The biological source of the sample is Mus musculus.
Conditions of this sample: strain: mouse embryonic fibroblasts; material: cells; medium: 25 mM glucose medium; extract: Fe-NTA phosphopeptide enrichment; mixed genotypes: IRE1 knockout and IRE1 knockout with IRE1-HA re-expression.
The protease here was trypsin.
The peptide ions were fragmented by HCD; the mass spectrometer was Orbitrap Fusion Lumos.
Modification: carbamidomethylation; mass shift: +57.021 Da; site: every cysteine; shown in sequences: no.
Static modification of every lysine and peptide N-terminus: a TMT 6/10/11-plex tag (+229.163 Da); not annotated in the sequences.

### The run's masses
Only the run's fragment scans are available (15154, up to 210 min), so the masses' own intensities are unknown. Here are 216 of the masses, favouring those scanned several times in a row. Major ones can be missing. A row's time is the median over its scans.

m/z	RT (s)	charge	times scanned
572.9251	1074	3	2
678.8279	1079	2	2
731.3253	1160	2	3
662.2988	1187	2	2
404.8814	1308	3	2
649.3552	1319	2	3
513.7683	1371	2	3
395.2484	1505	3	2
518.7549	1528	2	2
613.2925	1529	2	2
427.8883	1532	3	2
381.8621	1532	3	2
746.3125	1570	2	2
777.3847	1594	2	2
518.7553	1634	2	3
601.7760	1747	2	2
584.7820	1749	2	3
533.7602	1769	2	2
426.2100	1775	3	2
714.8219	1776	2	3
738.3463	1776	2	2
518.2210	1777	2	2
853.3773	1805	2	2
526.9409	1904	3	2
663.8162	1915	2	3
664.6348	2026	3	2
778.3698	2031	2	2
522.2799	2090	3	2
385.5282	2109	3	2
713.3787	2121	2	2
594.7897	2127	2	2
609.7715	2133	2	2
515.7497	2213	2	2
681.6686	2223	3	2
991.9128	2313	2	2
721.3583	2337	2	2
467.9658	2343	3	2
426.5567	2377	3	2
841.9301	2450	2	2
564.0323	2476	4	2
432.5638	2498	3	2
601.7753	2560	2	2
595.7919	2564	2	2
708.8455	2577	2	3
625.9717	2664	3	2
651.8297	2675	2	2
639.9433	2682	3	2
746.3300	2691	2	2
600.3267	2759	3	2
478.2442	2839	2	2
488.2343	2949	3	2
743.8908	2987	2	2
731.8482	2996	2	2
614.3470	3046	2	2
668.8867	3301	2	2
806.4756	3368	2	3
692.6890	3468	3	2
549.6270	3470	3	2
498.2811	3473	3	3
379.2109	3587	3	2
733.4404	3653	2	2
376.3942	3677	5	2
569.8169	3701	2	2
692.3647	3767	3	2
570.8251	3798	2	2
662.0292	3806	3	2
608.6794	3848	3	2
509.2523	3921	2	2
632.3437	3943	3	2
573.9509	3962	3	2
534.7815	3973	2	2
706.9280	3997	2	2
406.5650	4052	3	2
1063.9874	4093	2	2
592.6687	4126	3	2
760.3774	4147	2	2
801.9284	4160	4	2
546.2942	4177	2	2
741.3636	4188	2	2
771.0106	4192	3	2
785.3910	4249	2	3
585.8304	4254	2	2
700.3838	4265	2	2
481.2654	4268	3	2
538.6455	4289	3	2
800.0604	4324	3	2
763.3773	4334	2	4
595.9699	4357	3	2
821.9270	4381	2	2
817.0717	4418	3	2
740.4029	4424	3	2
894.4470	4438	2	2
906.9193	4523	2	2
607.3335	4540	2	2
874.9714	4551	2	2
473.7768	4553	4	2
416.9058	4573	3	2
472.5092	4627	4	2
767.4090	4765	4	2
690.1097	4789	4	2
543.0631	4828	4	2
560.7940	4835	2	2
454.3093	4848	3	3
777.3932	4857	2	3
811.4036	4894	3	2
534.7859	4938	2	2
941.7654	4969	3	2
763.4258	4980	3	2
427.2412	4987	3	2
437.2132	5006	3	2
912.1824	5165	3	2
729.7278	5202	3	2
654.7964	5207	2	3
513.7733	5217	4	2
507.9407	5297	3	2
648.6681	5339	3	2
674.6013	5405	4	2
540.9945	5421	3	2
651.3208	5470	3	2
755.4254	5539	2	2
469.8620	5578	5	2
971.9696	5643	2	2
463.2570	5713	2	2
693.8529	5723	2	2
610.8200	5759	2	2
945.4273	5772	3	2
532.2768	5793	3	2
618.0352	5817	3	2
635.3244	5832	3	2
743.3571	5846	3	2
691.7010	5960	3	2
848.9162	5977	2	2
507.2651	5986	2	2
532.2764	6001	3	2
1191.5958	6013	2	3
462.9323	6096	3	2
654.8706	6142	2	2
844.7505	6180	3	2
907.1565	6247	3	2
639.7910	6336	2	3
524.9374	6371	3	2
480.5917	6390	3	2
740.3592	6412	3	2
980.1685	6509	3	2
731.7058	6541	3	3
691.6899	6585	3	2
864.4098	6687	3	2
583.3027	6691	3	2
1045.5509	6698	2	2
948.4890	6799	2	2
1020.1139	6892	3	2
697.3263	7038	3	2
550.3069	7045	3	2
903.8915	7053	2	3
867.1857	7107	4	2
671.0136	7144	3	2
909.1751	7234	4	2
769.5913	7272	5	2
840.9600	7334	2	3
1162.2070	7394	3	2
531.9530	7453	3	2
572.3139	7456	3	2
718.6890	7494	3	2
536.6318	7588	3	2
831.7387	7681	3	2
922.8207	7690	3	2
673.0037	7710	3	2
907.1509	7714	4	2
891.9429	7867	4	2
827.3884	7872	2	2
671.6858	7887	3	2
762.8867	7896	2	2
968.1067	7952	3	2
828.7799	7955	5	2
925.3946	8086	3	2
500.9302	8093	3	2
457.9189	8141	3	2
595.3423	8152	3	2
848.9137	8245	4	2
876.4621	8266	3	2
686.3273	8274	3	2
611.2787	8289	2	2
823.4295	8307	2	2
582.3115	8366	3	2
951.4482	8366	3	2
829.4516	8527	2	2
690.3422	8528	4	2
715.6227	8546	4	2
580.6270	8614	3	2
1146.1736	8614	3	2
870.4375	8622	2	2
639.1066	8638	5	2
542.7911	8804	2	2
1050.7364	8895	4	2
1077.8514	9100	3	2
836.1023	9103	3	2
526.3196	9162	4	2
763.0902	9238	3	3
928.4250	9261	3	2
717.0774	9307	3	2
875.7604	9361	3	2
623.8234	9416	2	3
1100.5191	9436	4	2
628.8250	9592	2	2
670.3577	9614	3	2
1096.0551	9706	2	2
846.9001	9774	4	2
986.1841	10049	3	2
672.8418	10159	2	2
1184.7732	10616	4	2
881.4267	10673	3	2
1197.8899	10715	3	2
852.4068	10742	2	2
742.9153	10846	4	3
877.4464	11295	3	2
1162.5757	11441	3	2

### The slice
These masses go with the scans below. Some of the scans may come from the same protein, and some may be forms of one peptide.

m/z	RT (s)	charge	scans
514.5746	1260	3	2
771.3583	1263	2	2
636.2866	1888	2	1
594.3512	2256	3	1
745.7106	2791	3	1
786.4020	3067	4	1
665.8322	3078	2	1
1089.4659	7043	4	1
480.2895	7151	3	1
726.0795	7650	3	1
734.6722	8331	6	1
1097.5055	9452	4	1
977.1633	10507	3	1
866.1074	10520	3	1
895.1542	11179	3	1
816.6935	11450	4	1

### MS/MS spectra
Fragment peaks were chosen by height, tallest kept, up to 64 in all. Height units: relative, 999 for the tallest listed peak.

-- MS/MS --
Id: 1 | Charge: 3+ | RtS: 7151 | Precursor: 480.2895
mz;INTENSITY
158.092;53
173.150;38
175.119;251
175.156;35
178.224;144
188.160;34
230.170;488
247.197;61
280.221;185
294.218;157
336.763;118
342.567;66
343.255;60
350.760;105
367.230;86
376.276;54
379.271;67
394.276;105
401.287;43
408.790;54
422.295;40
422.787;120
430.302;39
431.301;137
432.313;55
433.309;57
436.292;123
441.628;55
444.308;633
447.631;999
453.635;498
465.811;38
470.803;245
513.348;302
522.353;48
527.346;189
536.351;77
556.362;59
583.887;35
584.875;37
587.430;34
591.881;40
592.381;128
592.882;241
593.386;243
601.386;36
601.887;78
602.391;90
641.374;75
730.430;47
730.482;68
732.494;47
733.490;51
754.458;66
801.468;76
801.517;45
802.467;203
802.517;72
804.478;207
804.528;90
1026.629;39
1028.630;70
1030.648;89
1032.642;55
Marked peaks:
mz,ion
175.119,y1
401.287,y3
587.430,b1
294.218,b1++
350.760,b2++
379.271,b3++
436.292,b4++
158.092,y1-NH3
641.374,y6-H3PO4
754.458,y7-H3PO4
470.803,b5-H3PO4++
527.346,b6-H3PO4++
583.887,b7-H3PO4++
447.631,parent-H3PO4+++
230.170,whole tag
Match: KLGNS(ph)LLR, 0.99
Protein: Nuclear mitotic apparatus protein 1 (Numa1, E9Q7G0)

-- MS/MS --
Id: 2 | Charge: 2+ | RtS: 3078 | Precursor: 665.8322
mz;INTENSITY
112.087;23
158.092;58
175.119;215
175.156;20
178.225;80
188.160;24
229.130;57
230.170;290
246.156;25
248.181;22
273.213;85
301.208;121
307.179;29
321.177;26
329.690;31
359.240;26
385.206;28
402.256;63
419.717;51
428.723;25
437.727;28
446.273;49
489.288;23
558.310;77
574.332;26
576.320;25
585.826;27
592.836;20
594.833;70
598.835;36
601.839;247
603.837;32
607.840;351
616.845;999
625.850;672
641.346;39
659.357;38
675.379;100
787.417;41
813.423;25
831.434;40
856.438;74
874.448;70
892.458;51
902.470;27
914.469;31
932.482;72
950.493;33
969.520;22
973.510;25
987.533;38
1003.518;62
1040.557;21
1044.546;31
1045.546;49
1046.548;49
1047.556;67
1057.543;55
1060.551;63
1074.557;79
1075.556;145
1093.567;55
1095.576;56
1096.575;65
Marked peaks:
mz,ion
175.119,y1
246.156,y2
359.240,y3
446.273,y4
574.332,y5
675.379,y6
301.208,b1
402.256,b2
489.288,b3
158.092,y1-NH3
229.130,y2-NH3
831.434,y8-H3PO4
932.482,y9-H3PO4
558.310,b4-H3PO4
659.357,b5-H3PO4
787.417,b6-H3PO4
874.448,b7-H3PO4
987.533,b8-H3PO4
273.213,a1
616.845,parent-H3PO4++
112.087,Imm-R-NH3
230.170,whole tag
Match: ATSS(ph)TQSLAR, 0.85; or ATSST(ph)QSLAR, 0.15
The fragments leave the site open.
Protein: Nuclear mitotic apparatus protein 1 (Numa1, E9Q7G0)

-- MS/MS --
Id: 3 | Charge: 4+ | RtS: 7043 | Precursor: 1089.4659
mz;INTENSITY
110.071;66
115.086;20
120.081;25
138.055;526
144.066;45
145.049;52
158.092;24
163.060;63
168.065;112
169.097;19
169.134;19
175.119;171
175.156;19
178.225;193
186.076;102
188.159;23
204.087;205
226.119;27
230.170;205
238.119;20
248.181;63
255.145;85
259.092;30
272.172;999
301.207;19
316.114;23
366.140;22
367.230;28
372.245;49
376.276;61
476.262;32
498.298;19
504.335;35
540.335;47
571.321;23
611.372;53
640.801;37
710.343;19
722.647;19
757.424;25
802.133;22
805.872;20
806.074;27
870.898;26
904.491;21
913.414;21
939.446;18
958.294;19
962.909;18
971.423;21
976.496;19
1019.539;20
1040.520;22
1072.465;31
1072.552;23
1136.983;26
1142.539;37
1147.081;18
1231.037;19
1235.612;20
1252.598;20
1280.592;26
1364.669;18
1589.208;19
Marked peaks: -
Match: no peptide assigned

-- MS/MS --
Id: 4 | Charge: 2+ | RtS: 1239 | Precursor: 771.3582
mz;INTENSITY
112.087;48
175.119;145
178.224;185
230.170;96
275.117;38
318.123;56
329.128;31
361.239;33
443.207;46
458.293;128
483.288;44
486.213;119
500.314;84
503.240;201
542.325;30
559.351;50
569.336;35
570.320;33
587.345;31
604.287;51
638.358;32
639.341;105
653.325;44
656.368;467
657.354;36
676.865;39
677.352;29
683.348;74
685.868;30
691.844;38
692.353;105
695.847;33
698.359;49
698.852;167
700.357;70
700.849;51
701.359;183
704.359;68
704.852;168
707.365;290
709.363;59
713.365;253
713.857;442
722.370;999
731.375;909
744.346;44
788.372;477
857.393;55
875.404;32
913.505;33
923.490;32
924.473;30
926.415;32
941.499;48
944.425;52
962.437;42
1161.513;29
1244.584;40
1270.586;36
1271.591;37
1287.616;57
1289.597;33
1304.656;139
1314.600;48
Marked peaks:
mz,ion
175.119,y1
503.240,y4
604.287,y5
788.372,y7
500.314,b3
587.345,b4
318.123,y2-NH3
486.213,y4-NH3
857.393,y8-H3PO4
944.425,y9-H3PO4
483.288,b3-NH3
569.336,b4-H2O
570.320,b4-NH3
656.368,b5-H3PO4
941.499,b8-H3PO4
559.351,a4
722.370,parent-H3PO4++
329.128,internal-PAC
112.087,Imm-R-NH3
230.170,whole tag
Match: GGRSS(ph)PSTPACR, 0.98
Protein: Chromatin assembly factor 1 subunit A (Chaf1a, Q9QWF0)

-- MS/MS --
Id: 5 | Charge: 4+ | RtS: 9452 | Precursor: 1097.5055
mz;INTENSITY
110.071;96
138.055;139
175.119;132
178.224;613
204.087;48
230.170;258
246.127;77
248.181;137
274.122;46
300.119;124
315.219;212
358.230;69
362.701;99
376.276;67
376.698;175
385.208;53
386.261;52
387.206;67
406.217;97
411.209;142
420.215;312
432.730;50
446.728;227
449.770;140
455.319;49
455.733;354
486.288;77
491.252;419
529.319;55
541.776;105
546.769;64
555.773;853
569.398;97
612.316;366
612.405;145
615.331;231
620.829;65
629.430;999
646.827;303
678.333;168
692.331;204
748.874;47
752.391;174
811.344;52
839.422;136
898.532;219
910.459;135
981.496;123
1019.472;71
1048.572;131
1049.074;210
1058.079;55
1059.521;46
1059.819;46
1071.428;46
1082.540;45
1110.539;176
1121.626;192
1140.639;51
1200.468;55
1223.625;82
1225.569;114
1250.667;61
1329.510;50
Marked peaks:
mz,ion
175.119,y1
629.430,y3
315.219,y3++
898.532,y6
449.770,y6++
358.230,b1
486.288,b2
615.331,b3
752.391,b4
376.698,b4++
839.422,b5
420.215,b5++
910.459,b6
455.733,b6++
981.496,b7
491.252,b7++
1110.539,b8
555.773,b8++
1223.625,b9
612.316,b9++
692.331,b10++
748.874,b11++
612.405,y3-NH3
1121.626,y9-H3PO4
1250.667,y10-H3PO4
1019.472,y16-H3PO4++
1225.569,y20-H3PO4++
411.209,b5-H2O++
446.728,b6-H2O++
546.769,b8-H2O++
1082.540,a8
246.127,internal-LC-CO
274.122,internal-LC
300.119,internal-PSD
385.208,internal-AAEL
387.206,internal-LCL
455.319,internal-PK
110.071,Imm-H
230.170,whole tag
Match: QQEHSAAELCLLETPSDITCHMEEEPGS(ph)PGDPKR, 0.99
Protein: Chromatin assembly factor 1 subunit A (Chaf1a, Q9QWF0)

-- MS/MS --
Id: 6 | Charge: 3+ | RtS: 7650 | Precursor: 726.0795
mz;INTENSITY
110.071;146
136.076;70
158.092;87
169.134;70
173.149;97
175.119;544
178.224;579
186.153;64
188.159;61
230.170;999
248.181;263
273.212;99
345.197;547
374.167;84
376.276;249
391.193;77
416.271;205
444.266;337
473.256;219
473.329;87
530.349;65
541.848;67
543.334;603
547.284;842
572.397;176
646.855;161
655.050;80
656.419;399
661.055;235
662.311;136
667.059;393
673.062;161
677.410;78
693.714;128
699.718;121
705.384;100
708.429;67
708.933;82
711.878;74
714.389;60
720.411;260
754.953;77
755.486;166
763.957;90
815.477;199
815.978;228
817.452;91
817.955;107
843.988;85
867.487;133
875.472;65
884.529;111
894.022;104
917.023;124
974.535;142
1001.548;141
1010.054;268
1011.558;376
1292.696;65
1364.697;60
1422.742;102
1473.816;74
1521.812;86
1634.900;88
Marked peaks:
mz,ion
175.119,y1
391.193,y3
547.284,y5
662.311,y6
1292.696,y10
646.855,y10++
817.452,y13++
345.197,b1
444.266,b2
543.334,b3
656.419,b4
755.486,b5
884.529,b6
708.429,b9++
815.477,b11++
843.988,b12++
158.092,y1-NH3
374.167,y3-NH3
416.271,a2
230.170,whole tag
708.933,b9++ isotope
815.978,b11++ isotope
817.955,y13++ isotope
Match: DVVIVESSKVDGVSER, 0.99
Protein: Chromatin assembly factor 1 subunit A (Chaf1a, Q9QWF0)

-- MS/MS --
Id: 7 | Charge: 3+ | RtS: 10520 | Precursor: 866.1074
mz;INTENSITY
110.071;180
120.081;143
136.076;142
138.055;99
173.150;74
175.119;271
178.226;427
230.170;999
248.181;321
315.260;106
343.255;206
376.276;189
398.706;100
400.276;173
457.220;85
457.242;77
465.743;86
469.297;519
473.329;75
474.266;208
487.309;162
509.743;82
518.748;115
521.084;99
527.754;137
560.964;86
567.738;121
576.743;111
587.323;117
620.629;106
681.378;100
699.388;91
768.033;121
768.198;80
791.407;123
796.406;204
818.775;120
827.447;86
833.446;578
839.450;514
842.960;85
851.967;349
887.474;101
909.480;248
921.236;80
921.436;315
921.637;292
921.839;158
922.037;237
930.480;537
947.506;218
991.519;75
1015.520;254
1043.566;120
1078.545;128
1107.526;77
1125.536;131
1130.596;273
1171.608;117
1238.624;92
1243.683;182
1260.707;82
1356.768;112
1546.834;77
Marked peaks:
mz,ion
175.119,y1
474.266,y4
947.506,y8
1260.707,y11
851.967,y16++
909.480,y17++
1015.520,y19++
343.255,b1
400.276,b2
457.242,y4-NH3
930.480,y8-NH3
465.743,y8-NH3++
1043.566,y9-NH3
1130.596,y10-NH3
1243.683,y11-NH3
1356.768,y12-NH3
842.960,y16-H2O++
1078.545,y21-H3PO4++
469.297,b3-H3PO4
681.378,b5-H3PO4
796.406,b6-H3PO4
1125.536,b10-H3PO4
1238.624,b11-H3PO4
315.260,a1
833.446,parent-H3PO4+++
136.076,Imm-Y
230.170,whole tag
Match: LGS(ph)PDDGNSALLSLPGYRPTTR, 0.90
Protein: Nuclear mitotic apparatus protein 1 (Numa1, E9Q7G0)

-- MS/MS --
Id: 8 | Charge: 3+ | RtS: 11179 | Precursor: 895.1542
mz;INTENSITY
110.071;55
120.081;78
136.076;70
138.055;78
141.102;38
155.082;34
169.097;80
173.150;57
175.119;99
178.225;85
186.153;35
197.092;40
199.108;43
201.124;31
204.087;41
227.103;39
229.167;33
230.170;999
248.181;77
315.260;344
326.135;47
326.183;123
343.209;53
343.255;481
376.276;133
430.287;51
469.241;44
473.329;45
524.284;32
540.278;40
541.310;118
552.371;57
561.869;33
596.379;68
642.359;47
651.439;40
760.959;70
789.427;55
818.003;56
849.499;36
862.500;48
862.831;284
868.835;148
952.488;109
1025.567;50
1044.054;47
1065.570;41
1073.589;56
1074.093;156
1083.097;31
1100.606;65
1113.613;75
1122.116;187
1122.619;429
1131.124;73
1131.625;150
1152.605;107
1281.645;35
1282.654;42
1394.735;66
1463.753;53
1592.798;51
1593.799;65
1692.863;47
Marked peaks:
mz,ion
175.119,y1
343.209,y3
541.310,y5
642.359,y6
789.427,y7
952.488,y8
1065.570,y9
1152.605,y10
1281.645,y11
1394.735,y12
343.255,b1
561.869,b6++
326.183,y3-NH3
524.284,y5-NH3
1463.753,y13-H3PO4
1592.798,y14-H3PO4
1073.589,y17-H3PO4++
1122.116,y18-H3PO4++
596.379,b7-H3PO4++
760.959,b10-H3PO4++
315.260,a1
862.500,parent-H3PO4+++
552.371,internal-PPK
651.439,internal-PPKV
120.081,Imm-F
136.076,Imm-Y
230.170,whole tag
1122.619,y18-H3PO4++ isotope
1282.654,y11 isotope
1593.799,y14-H3PO4 isotope
Match: LPPKVES(ph)LESLYFTPTPAR, 0.99
Protein: Nuclear mitotic apparatus protein 1 (Numa1, E9Q7G0)

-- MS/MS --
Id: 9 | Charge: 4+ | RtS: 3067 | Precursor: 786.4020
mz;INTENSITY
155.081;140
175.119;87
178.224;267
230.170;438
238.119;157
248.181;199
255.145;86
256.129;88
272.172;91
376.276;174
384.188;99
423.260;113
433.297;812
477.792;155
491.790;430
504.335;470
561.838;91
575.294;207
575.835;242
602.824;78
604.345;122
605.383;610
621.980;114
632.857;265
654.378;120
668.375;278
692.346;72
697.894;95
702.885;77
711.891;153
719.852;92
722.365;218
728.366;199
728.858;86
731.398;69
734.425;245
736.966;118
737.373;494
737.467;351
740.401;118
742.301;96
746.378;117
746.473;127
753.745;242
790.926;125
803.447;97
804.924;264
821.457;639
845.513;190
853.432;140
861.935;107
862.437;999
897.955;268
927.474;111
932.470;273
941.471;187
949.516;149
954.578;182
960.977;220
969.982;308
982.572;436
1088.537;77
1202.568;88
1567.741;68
Marked peaks:
mz,ion
376.276,y1
433.297,y2
504.335,y3
605.383,y4
734.425,y5
821.457,y6
949.516,y7
602.824,y10++
845.513,b3
423.260,b3++
982.572,b4
491.790,b4++
575.835,b6++
604.345,b7++
632.857,b8++
668.375,b9++
711.891,b10++
740.401,b11++
804.924,b12++
862.437,b13++
575.294,b13+++
897.955,b14++
941.471,b15++
969.982,b16++
803.447,y6-H2O
702.885,b10-H2O++
731.398,b11-H2O++
853.432,b13-H2O++
932.470,b15-H2O++
960.977,b16-H2O++
1088.537,b19-H2O++
954.578,a4
155.081,internal-GP
238.119,internal-PGT-H2O
256.129,internal-PGT
384.188,internal-PGTQ
230.170,whole tag
Match: EKEHPAGGASGEDASGPGTQSETAGK, 0.99
Protein: Nuclear mitotic apparatus protein 1 (Numa1, E9Q7G0)

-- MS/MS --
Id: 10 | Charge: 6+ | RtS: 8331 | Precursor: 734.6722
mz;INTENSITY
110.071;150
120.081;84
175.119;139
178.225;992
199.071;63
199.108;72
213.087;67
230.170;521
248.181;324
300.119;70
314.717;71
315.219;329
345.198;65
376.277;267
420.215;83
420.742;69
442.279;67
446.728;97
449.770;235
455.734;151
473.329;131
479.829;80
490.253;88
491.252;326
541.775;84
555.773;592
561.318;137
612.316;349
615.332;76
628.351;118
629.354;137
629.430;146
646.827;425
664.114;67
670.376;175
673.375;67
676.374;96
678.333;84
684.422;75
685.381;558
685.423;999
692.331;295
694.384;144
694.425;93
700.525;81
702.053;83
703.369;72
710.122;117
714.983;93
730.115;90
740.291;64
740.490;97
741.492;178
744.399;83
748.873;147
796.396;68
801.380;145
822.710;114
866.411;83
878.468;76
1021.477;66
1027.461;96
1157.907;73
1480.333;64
Relative to scan 5, this peptide measures about 16.00 Da heavier. Shared peaks include scan 5's b8++, b9++, b10++, b11++, y1, y3, y3++ and y6++.
Marked peaks:
mz,ion
175.119,y1
629.430,y3
315.219,y3++
449.770,y6++
615.332,b3
420.215,b5++
455.734,b6++
491.252,b7++
555.773,b8++
612.316,b9++
692.331,b10++
748.873,b11++
561.318,y9-H3PO4++
1027.461,y16-H3PO4++
446.728,b6-H2O++
300.119,internal-PSD
110.071,Imm-H
230.170,whole tag
Match: QQEHSAAELCLLETPSDITCHM(ox)EEEPGS(ph)PGDPKR, 0.85
Protein: Chromatin assembly factor 1 subunit A (Chaf1a, Q9QWF0)

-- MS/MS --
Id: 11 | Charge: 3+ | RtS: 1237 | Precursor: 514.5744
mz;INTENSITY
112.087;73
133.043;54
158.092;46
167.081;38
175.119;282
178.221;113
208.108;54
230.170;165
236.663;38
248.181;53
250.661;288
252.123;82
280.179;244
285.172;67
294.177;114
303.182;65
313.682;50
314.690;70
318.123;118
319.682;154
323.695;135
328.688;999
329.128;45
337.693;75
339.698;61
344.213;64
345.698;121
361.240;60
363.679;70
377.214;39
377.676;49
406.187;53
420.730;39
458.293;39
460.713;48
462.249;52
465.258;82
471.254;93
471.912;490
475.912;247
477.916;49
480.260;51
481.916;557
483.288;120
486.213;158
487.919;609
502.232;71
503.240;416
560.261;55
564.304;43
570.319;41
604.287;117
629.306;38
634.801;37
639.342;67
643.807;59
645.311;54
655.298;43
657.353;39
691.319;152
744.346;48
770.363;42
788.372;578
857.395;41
Same neutral mass as scan 4, in a different charge state and at about the same time. Recurring here: that scan's y1, y4, y5 and y7.
Marked peaks:
mz,ion
175.119,y1
406.187,y3
503.240,y4
252.123,y4++
604.287,y5
691.319,y6
788.372,y7
344.213,b2
250.661,b3++
294.177,b4++
377.676,b5++
158.092,y1-NH3
318.123,y2-NH3
486.213,y4-NH3
770.363,y7-H2O
857.395,y8-H3PO4
483.288,b3-NH3
570.319,b4-NH3
285.172,b4-H2O++
328.688,b5-H3PO4++
377.214,b6-H3PO4++
420.730,b7-H3PO4++
460.713,b7-H2O++
471.254,b8-H3PO4++
481.916,parent-H3PO4+++
329.128,internal-PAC
112.087,Imm-R-NH3
133.043,Imm-C(cam)
230.170,whole tag
Match: GGRSS(ph)PSTPACR, 0.95
Protein: Chromatin assembly factor 1 subunit A (Chaf1a, Q9QWF0)

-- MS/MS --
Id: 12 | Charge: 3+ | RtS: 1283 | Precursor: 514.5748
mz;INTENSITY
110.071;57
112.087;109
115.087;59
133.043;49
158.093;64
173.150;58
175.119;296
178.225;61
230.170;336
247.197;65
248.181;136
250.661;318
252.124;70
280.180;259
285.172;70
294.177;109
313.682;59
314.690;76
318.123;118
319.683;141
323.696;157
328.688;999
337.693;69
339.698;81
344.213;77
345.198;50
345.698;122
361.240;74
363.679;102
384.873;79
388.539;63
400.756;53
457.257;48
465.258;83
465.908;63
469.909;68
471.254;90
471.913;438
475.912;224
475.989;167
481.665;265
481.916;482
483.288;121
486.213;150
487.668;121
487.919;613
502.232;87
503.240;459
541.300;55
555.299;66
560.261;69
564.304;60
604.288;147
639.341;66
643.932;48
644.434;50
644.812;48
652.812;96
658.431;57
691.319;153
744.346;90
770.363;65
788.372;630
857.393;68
The same neutral mass as scan 4, in a different charge state. The peaks in common include scan 4's y1, y4, y5 and y7.
Marked peaks:
mz,ion
175.119,y1
503.240,y4
252.124,y4++
604.288,y5
691.319,y6
788.372,y7
344.213,b2
250.661,b3++
294.177,b4++
158.093,y1-NH3
318.123,y2-NH3
486.213,y4-NH3
770.363,y7-H2O
857.393,y8-H3PO4
483.288,b3-NH3
285.172,b4-H2O++
328.688,b5-H3PO4++
471.254,b8-H3PO4++
560.261,b9-NH3++
555.299,b10-H3PO4++
481.916,parent-H3PO4+++
112.087,Imm-R-NH3
133.043,Imm-C(cam)
230.170,whole tag
Match: GGRSS(ph)PSTPACR, 0.90; or GGRS(ph)SPSTPACR, 0.10
The fragments leave the site open.
Protein: Chromatin assembly factor 1 subunit A (Chaf1a, Q9QWF0)

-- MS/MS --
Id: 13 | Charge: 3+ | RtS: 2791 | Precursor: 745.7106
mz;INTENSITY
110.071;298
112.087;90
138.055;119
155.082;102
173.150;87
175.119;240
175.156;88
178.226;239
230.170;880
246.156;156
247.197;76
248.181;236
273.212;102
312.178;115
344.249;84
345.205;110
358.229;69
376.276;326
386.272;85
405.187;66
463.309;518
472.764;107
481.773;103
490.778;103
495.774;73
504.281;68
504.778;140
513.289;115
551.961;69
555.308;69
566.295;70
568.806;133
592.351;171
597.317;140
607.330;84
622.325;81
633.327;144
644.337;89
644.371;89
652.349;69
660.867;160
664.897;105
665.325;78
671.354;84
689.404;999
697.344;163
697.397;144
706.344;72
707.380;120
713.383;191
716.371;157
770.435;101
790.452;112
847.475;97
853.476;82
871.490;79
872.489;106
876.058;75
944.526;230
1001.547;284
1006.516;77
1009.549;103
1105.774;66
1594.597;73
Marked peaks:
mz,ion
376.276,y1
463.309,y2
592.351,y3
689.404,y4
345.205,y4++
790.452,y5
847.475,y6
944.526,y7
472.764,y7++
1001.547,y8
386.272,b1
770.435,b5-H3PO4
871.490,b6-H3PO4
504.778,b7-H3PO4++
568.806,b8-H3PO4++
597.317,b9-H3PO4++
155.082,internal-GP
110.071,Imm-H
112.087,Imm-R-NH3
230.170,whole tag
Match: RVS(ph)SETHQGPGTPESK, 0.45; or RVSS(ph)ETHQGPGTPESK, 0.30; or RVSSET(ph)HQGPGTPESK, 0.20
The fragments leave the site open.
Protein: Nuclear mitotic apparatus protein 1 (Numa1, E9Q7G0)

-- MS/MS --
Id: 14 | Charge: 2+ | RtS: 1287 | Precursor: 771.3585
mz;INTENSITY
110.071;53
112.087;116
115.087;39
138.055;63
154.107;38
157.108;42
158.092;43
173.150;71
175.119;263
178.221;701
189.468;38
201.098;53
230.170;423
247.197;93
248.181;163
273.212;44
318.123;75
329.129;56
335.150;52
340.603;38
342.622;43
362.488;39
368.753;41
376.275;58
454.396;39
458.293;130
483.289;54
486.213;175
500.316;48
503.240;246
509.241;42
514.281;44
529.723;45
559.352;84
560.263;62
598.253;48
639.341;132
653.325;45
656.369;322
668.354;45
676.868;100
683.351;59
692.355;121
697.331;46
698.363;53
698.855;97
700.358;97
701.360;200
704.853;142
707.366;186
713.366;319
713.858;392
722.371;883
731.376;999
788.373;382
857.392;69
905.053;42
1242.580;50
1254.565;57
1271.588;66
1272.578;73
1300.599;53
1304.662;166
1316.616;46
Same neutral mass as scan 12, in a different charge state and at about the same time. The peaks in common include scan 12's y1, y4 and y7.
Marked peaks:
mz,ion
175.119,y1
335.150,y2
503.240,y4
788.373,y7
500.316,b3
157.108,y1-H2O
158.092,y1-NH3
318.123,y2-NH3
486.213,y4-NH3
857.392,y8-H3PO4
483.289,b3-NH3
656.369,b5-H3PO4
722.371,parent-H3PO4++
329.129,internal-PAC
112.087,Imm-R-NH3
230.170,whole tag
Match: GGRSS(ph)PSTPACR, 0.95
Protein: Chromatin assembly factor 1 subunit A (Chaf1a, Q9QWF0)

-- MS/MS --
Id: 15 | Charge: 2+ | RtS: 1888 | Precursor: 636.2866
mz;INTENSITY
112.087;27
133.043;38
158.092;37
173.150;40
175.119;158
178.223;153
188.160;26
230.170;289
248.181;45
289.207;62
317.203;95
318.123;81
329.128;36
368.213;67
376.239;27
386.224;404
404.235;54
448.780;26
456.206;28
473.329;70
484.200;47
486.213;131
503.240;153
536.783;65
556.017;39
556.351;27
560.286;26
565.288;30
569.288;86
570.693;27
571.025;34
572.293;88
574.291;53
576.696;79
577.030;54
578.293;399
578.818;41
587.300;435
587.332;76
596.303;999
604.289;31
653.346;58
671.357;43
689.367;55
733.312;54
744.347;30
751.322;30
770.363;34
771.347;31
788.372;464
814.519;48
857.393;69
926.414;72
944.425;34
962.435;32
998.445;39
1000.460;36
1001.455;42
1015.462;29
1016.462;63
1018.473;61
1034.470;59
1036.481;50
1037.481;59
Relative to scan 11, the neutral mass is about 270.14 Da lighter. Shared peaks include that scan's y1, y4, y5 and y7.
Marked peaks:
mz,ion
175.119,y1
503.240,y4
604.289,y5
788.372,y7
317.203,b1
484.200,b2
158.092,y1-NH3
318.123,y2-NH3
486.213,y4-NH3
770.363,y7-H2O
771.347,y7-NH3
857.393,y8-H3PO4
386.224,b2-H3PO4
671.357,b5-H3PO4
751.322,b5-H2O
289.207,a1
456.206,a2
587.300,parent-H3PO4++
329.128,internal-PAC
112.087,Imm-R-NH3
133.043,Imm-C(cam)
230.170,whole tag
Match: SS(ph)PSTPACR, 0.99
Protein: Chromatin assembly factor 1 subunit A (Chaf1a, Q9QWF0)

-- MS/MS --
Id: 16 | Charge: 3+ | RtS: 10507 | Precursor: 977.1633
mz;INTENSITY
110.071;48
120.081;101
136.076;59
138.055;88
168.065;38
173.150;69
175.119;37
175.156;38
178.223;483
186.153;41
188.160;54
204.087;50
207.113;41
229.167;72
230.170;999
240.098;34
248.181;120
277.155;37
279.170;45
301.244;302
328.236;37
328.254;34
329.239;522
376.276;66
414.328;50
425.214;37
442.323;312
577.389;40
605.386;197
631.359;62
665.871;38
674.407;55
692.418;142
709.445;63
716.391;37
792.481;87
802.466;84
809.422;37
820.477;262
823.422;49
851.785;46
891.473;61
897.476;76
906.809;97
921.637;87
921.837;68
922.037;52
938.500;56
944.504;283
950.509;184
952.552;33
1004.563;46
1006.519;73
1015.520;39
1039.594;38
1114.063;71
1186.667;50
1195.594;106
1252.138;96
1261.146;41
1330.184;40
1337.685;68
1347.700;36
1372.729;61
Marked peaks:
mz,ion
175.119,y1
692.418,y6
820.477,y7
329.239,b1
674.407,y6-H2O
802.466,y7-H2O
1252.138,y19-H3PO4++
897.476,b11-H2O++
1006.519,b13-H3PO4++
301.244,a1
944.504,parent-H3PO4+++
120.081,Imm-F
136.076,Imm-Y
230.170,whole tag
Match: VVKALDY(ph)EQVQS(ph)MQFSIAVR, 0.45
Protein: Desmoglein-3 (Dsg3, O35902), if the peptide is right

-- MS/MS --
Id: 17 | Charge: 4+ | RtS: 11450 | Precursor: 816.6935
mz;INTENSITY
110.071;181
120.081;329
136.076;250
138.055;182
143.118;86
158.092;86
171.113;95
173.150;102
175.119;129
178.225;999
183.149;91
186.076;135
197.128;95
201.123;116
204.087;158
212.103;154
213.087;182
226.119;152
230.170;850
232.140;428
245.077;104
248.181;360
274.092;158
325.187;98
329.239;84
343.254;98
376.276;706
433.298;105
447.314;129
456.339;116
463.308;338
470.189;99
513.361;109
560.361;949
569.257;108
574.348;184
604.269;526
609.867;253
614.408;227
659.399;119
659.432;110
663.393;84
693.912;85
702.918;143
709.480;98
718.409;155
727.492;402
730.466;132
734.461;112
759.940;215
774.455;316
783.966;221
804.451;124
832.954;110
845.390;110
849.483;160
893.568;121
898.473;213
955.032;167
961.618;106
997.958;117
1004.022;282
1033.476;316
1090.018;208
Marked peaks:
mz,ion
376.276,y1
463.308,y2
560.361,y3
659.432,y4
730.466,y5
513.361,b3
614.408,b4
727.492,b5
832.954,b13++
898.473,b14++
1004.022,b16++
709.480,b5-H2O
893.568,b7-H3PO4
663.393,b11-H3PO4++
783.966,b13-H3PO4++
849.483,b14-H3PO4++
955.032,b16-H3PO4++
325.187,internal-PNL
569.257,internal-PNLED
110.071,Imm-H
230.170,whole tag
Match: GLLTLPS(ph)PTPHLQMPNLEDAVAVPSK, 0.85; or GLLTLPSPT(ph)PHLQMPNLEDAVAVPSK, 0.15
The fragments leave the site open.
Protein: Chromatin assembly factor 1 subunit A (Chaf1a, Q9QWF0)

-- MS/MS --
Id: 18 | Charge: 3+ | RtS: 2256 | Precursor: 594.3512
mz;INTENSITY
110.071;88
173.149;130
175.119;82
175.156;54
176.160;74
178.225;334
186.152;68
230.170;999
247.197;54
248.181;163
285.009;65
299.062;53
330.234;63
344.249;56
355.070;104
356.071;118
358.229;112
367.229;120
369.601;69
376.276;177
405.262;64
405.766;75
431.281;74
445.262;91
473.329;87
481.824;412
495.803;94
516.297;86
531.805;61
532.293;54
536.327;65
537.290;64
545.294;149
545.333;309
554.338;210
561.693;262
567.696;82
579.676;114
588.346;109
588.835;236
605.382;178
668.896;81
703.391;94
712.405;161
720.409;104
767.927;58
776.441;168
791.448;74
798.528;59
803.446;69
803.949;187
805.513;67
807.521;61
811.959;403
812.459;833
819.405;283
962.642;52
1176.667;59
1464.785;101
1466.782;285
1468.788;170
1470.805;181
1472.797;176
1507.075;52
Marked peaks:
mz,ion
376.276,y1
962.642,y4
481.824,y4++
668.896,y8++
712.405,y9++
358.229,b1
445.262,b2
532.293,b3
819.405,b6
703.391,b9++
330.234,a1
588.346,parent-H2O+++
230.170,whole tag
Match: QSSTADTQKK, 0.80; or KQSSTADTQK, 0.20
Different peptides fit this precursor.
Protein: Nuclear mitotic apparatus protein 1 (Numa1, E9Q7G0), if the peptide is right

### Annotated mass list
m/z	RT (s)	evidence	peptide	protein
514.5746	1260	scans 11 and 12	GGRSS(ph)PSTPACR	Chaf1a
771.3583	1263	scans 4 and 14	GGRSS(ph)PSTPACR	Chaf1a
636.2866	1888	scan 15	SS(ph)PSTPACR	Chaf1a
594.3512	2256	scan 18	QSSTADTQKK (uncertain)	Numa1, if the peptide is right
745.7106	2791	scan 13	RVS(ph)SETHQGPGTPESK (site uncertain)	Numa1
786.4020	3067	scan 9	EKEHPAGGASGEDASGPGTQSETAGK	Numa1
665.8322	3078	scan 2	ATSS(ph)TQSLAR (site uncertain)	Numa1
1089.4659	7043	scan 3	unassigned	-
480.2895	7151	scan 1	KLGNS(ph)LLR	Numa1
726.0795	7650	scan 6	DVVIVESSKVDGVSER	Chaf1a
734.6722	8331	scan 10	QQEHSAAELCLLETPSDITCHM(ox)EEEPGS(ph)PGDPKR	Chaf1a
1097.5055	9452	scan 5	QQEHSAAELCLLETPSDITCHMEEEPGS(ph)PGDPKR	Chaf1a
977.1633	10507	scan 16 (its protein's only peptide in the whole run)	VVKALDY(ph)EQVQS(ph)MQFSIAVR (only a guess)	Dsg3, if the peptide is right (rests on one peptide)
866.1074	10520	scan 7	LGS(ph)PDDGNSALLSLPGYRPTTR	Numa1
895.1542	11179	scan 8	LPPKVES(ph)LESLYFTPTPAR	Numa1
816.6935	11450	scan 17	GLLTLPS(ph)PTPHLQMPNLEDAVAVPSK (site uncertain)	Chaf1a

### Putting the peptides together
- Scans 1, 2, 7, 8, 9 and 13: 6 peptides of Nuclear mitotic apparatus protein 1 (Numa1, E9Q7G0). These scans cover residues 1085-1110, 1745-1763, 1832-1863, 1971-1986 and 2040-2047 of its 2094 residues. Scan 18 may belong here too.
- Scans 4, 5, 6, 10, 11, 12, 14, 15 and 17: 5 peptides of Chromatin assembly factor 1 subunit A (Chaf1a, Q9QWF0). These scans cover residues 146-179, 290-301, 515-530 and 743-768 of its 911 residues.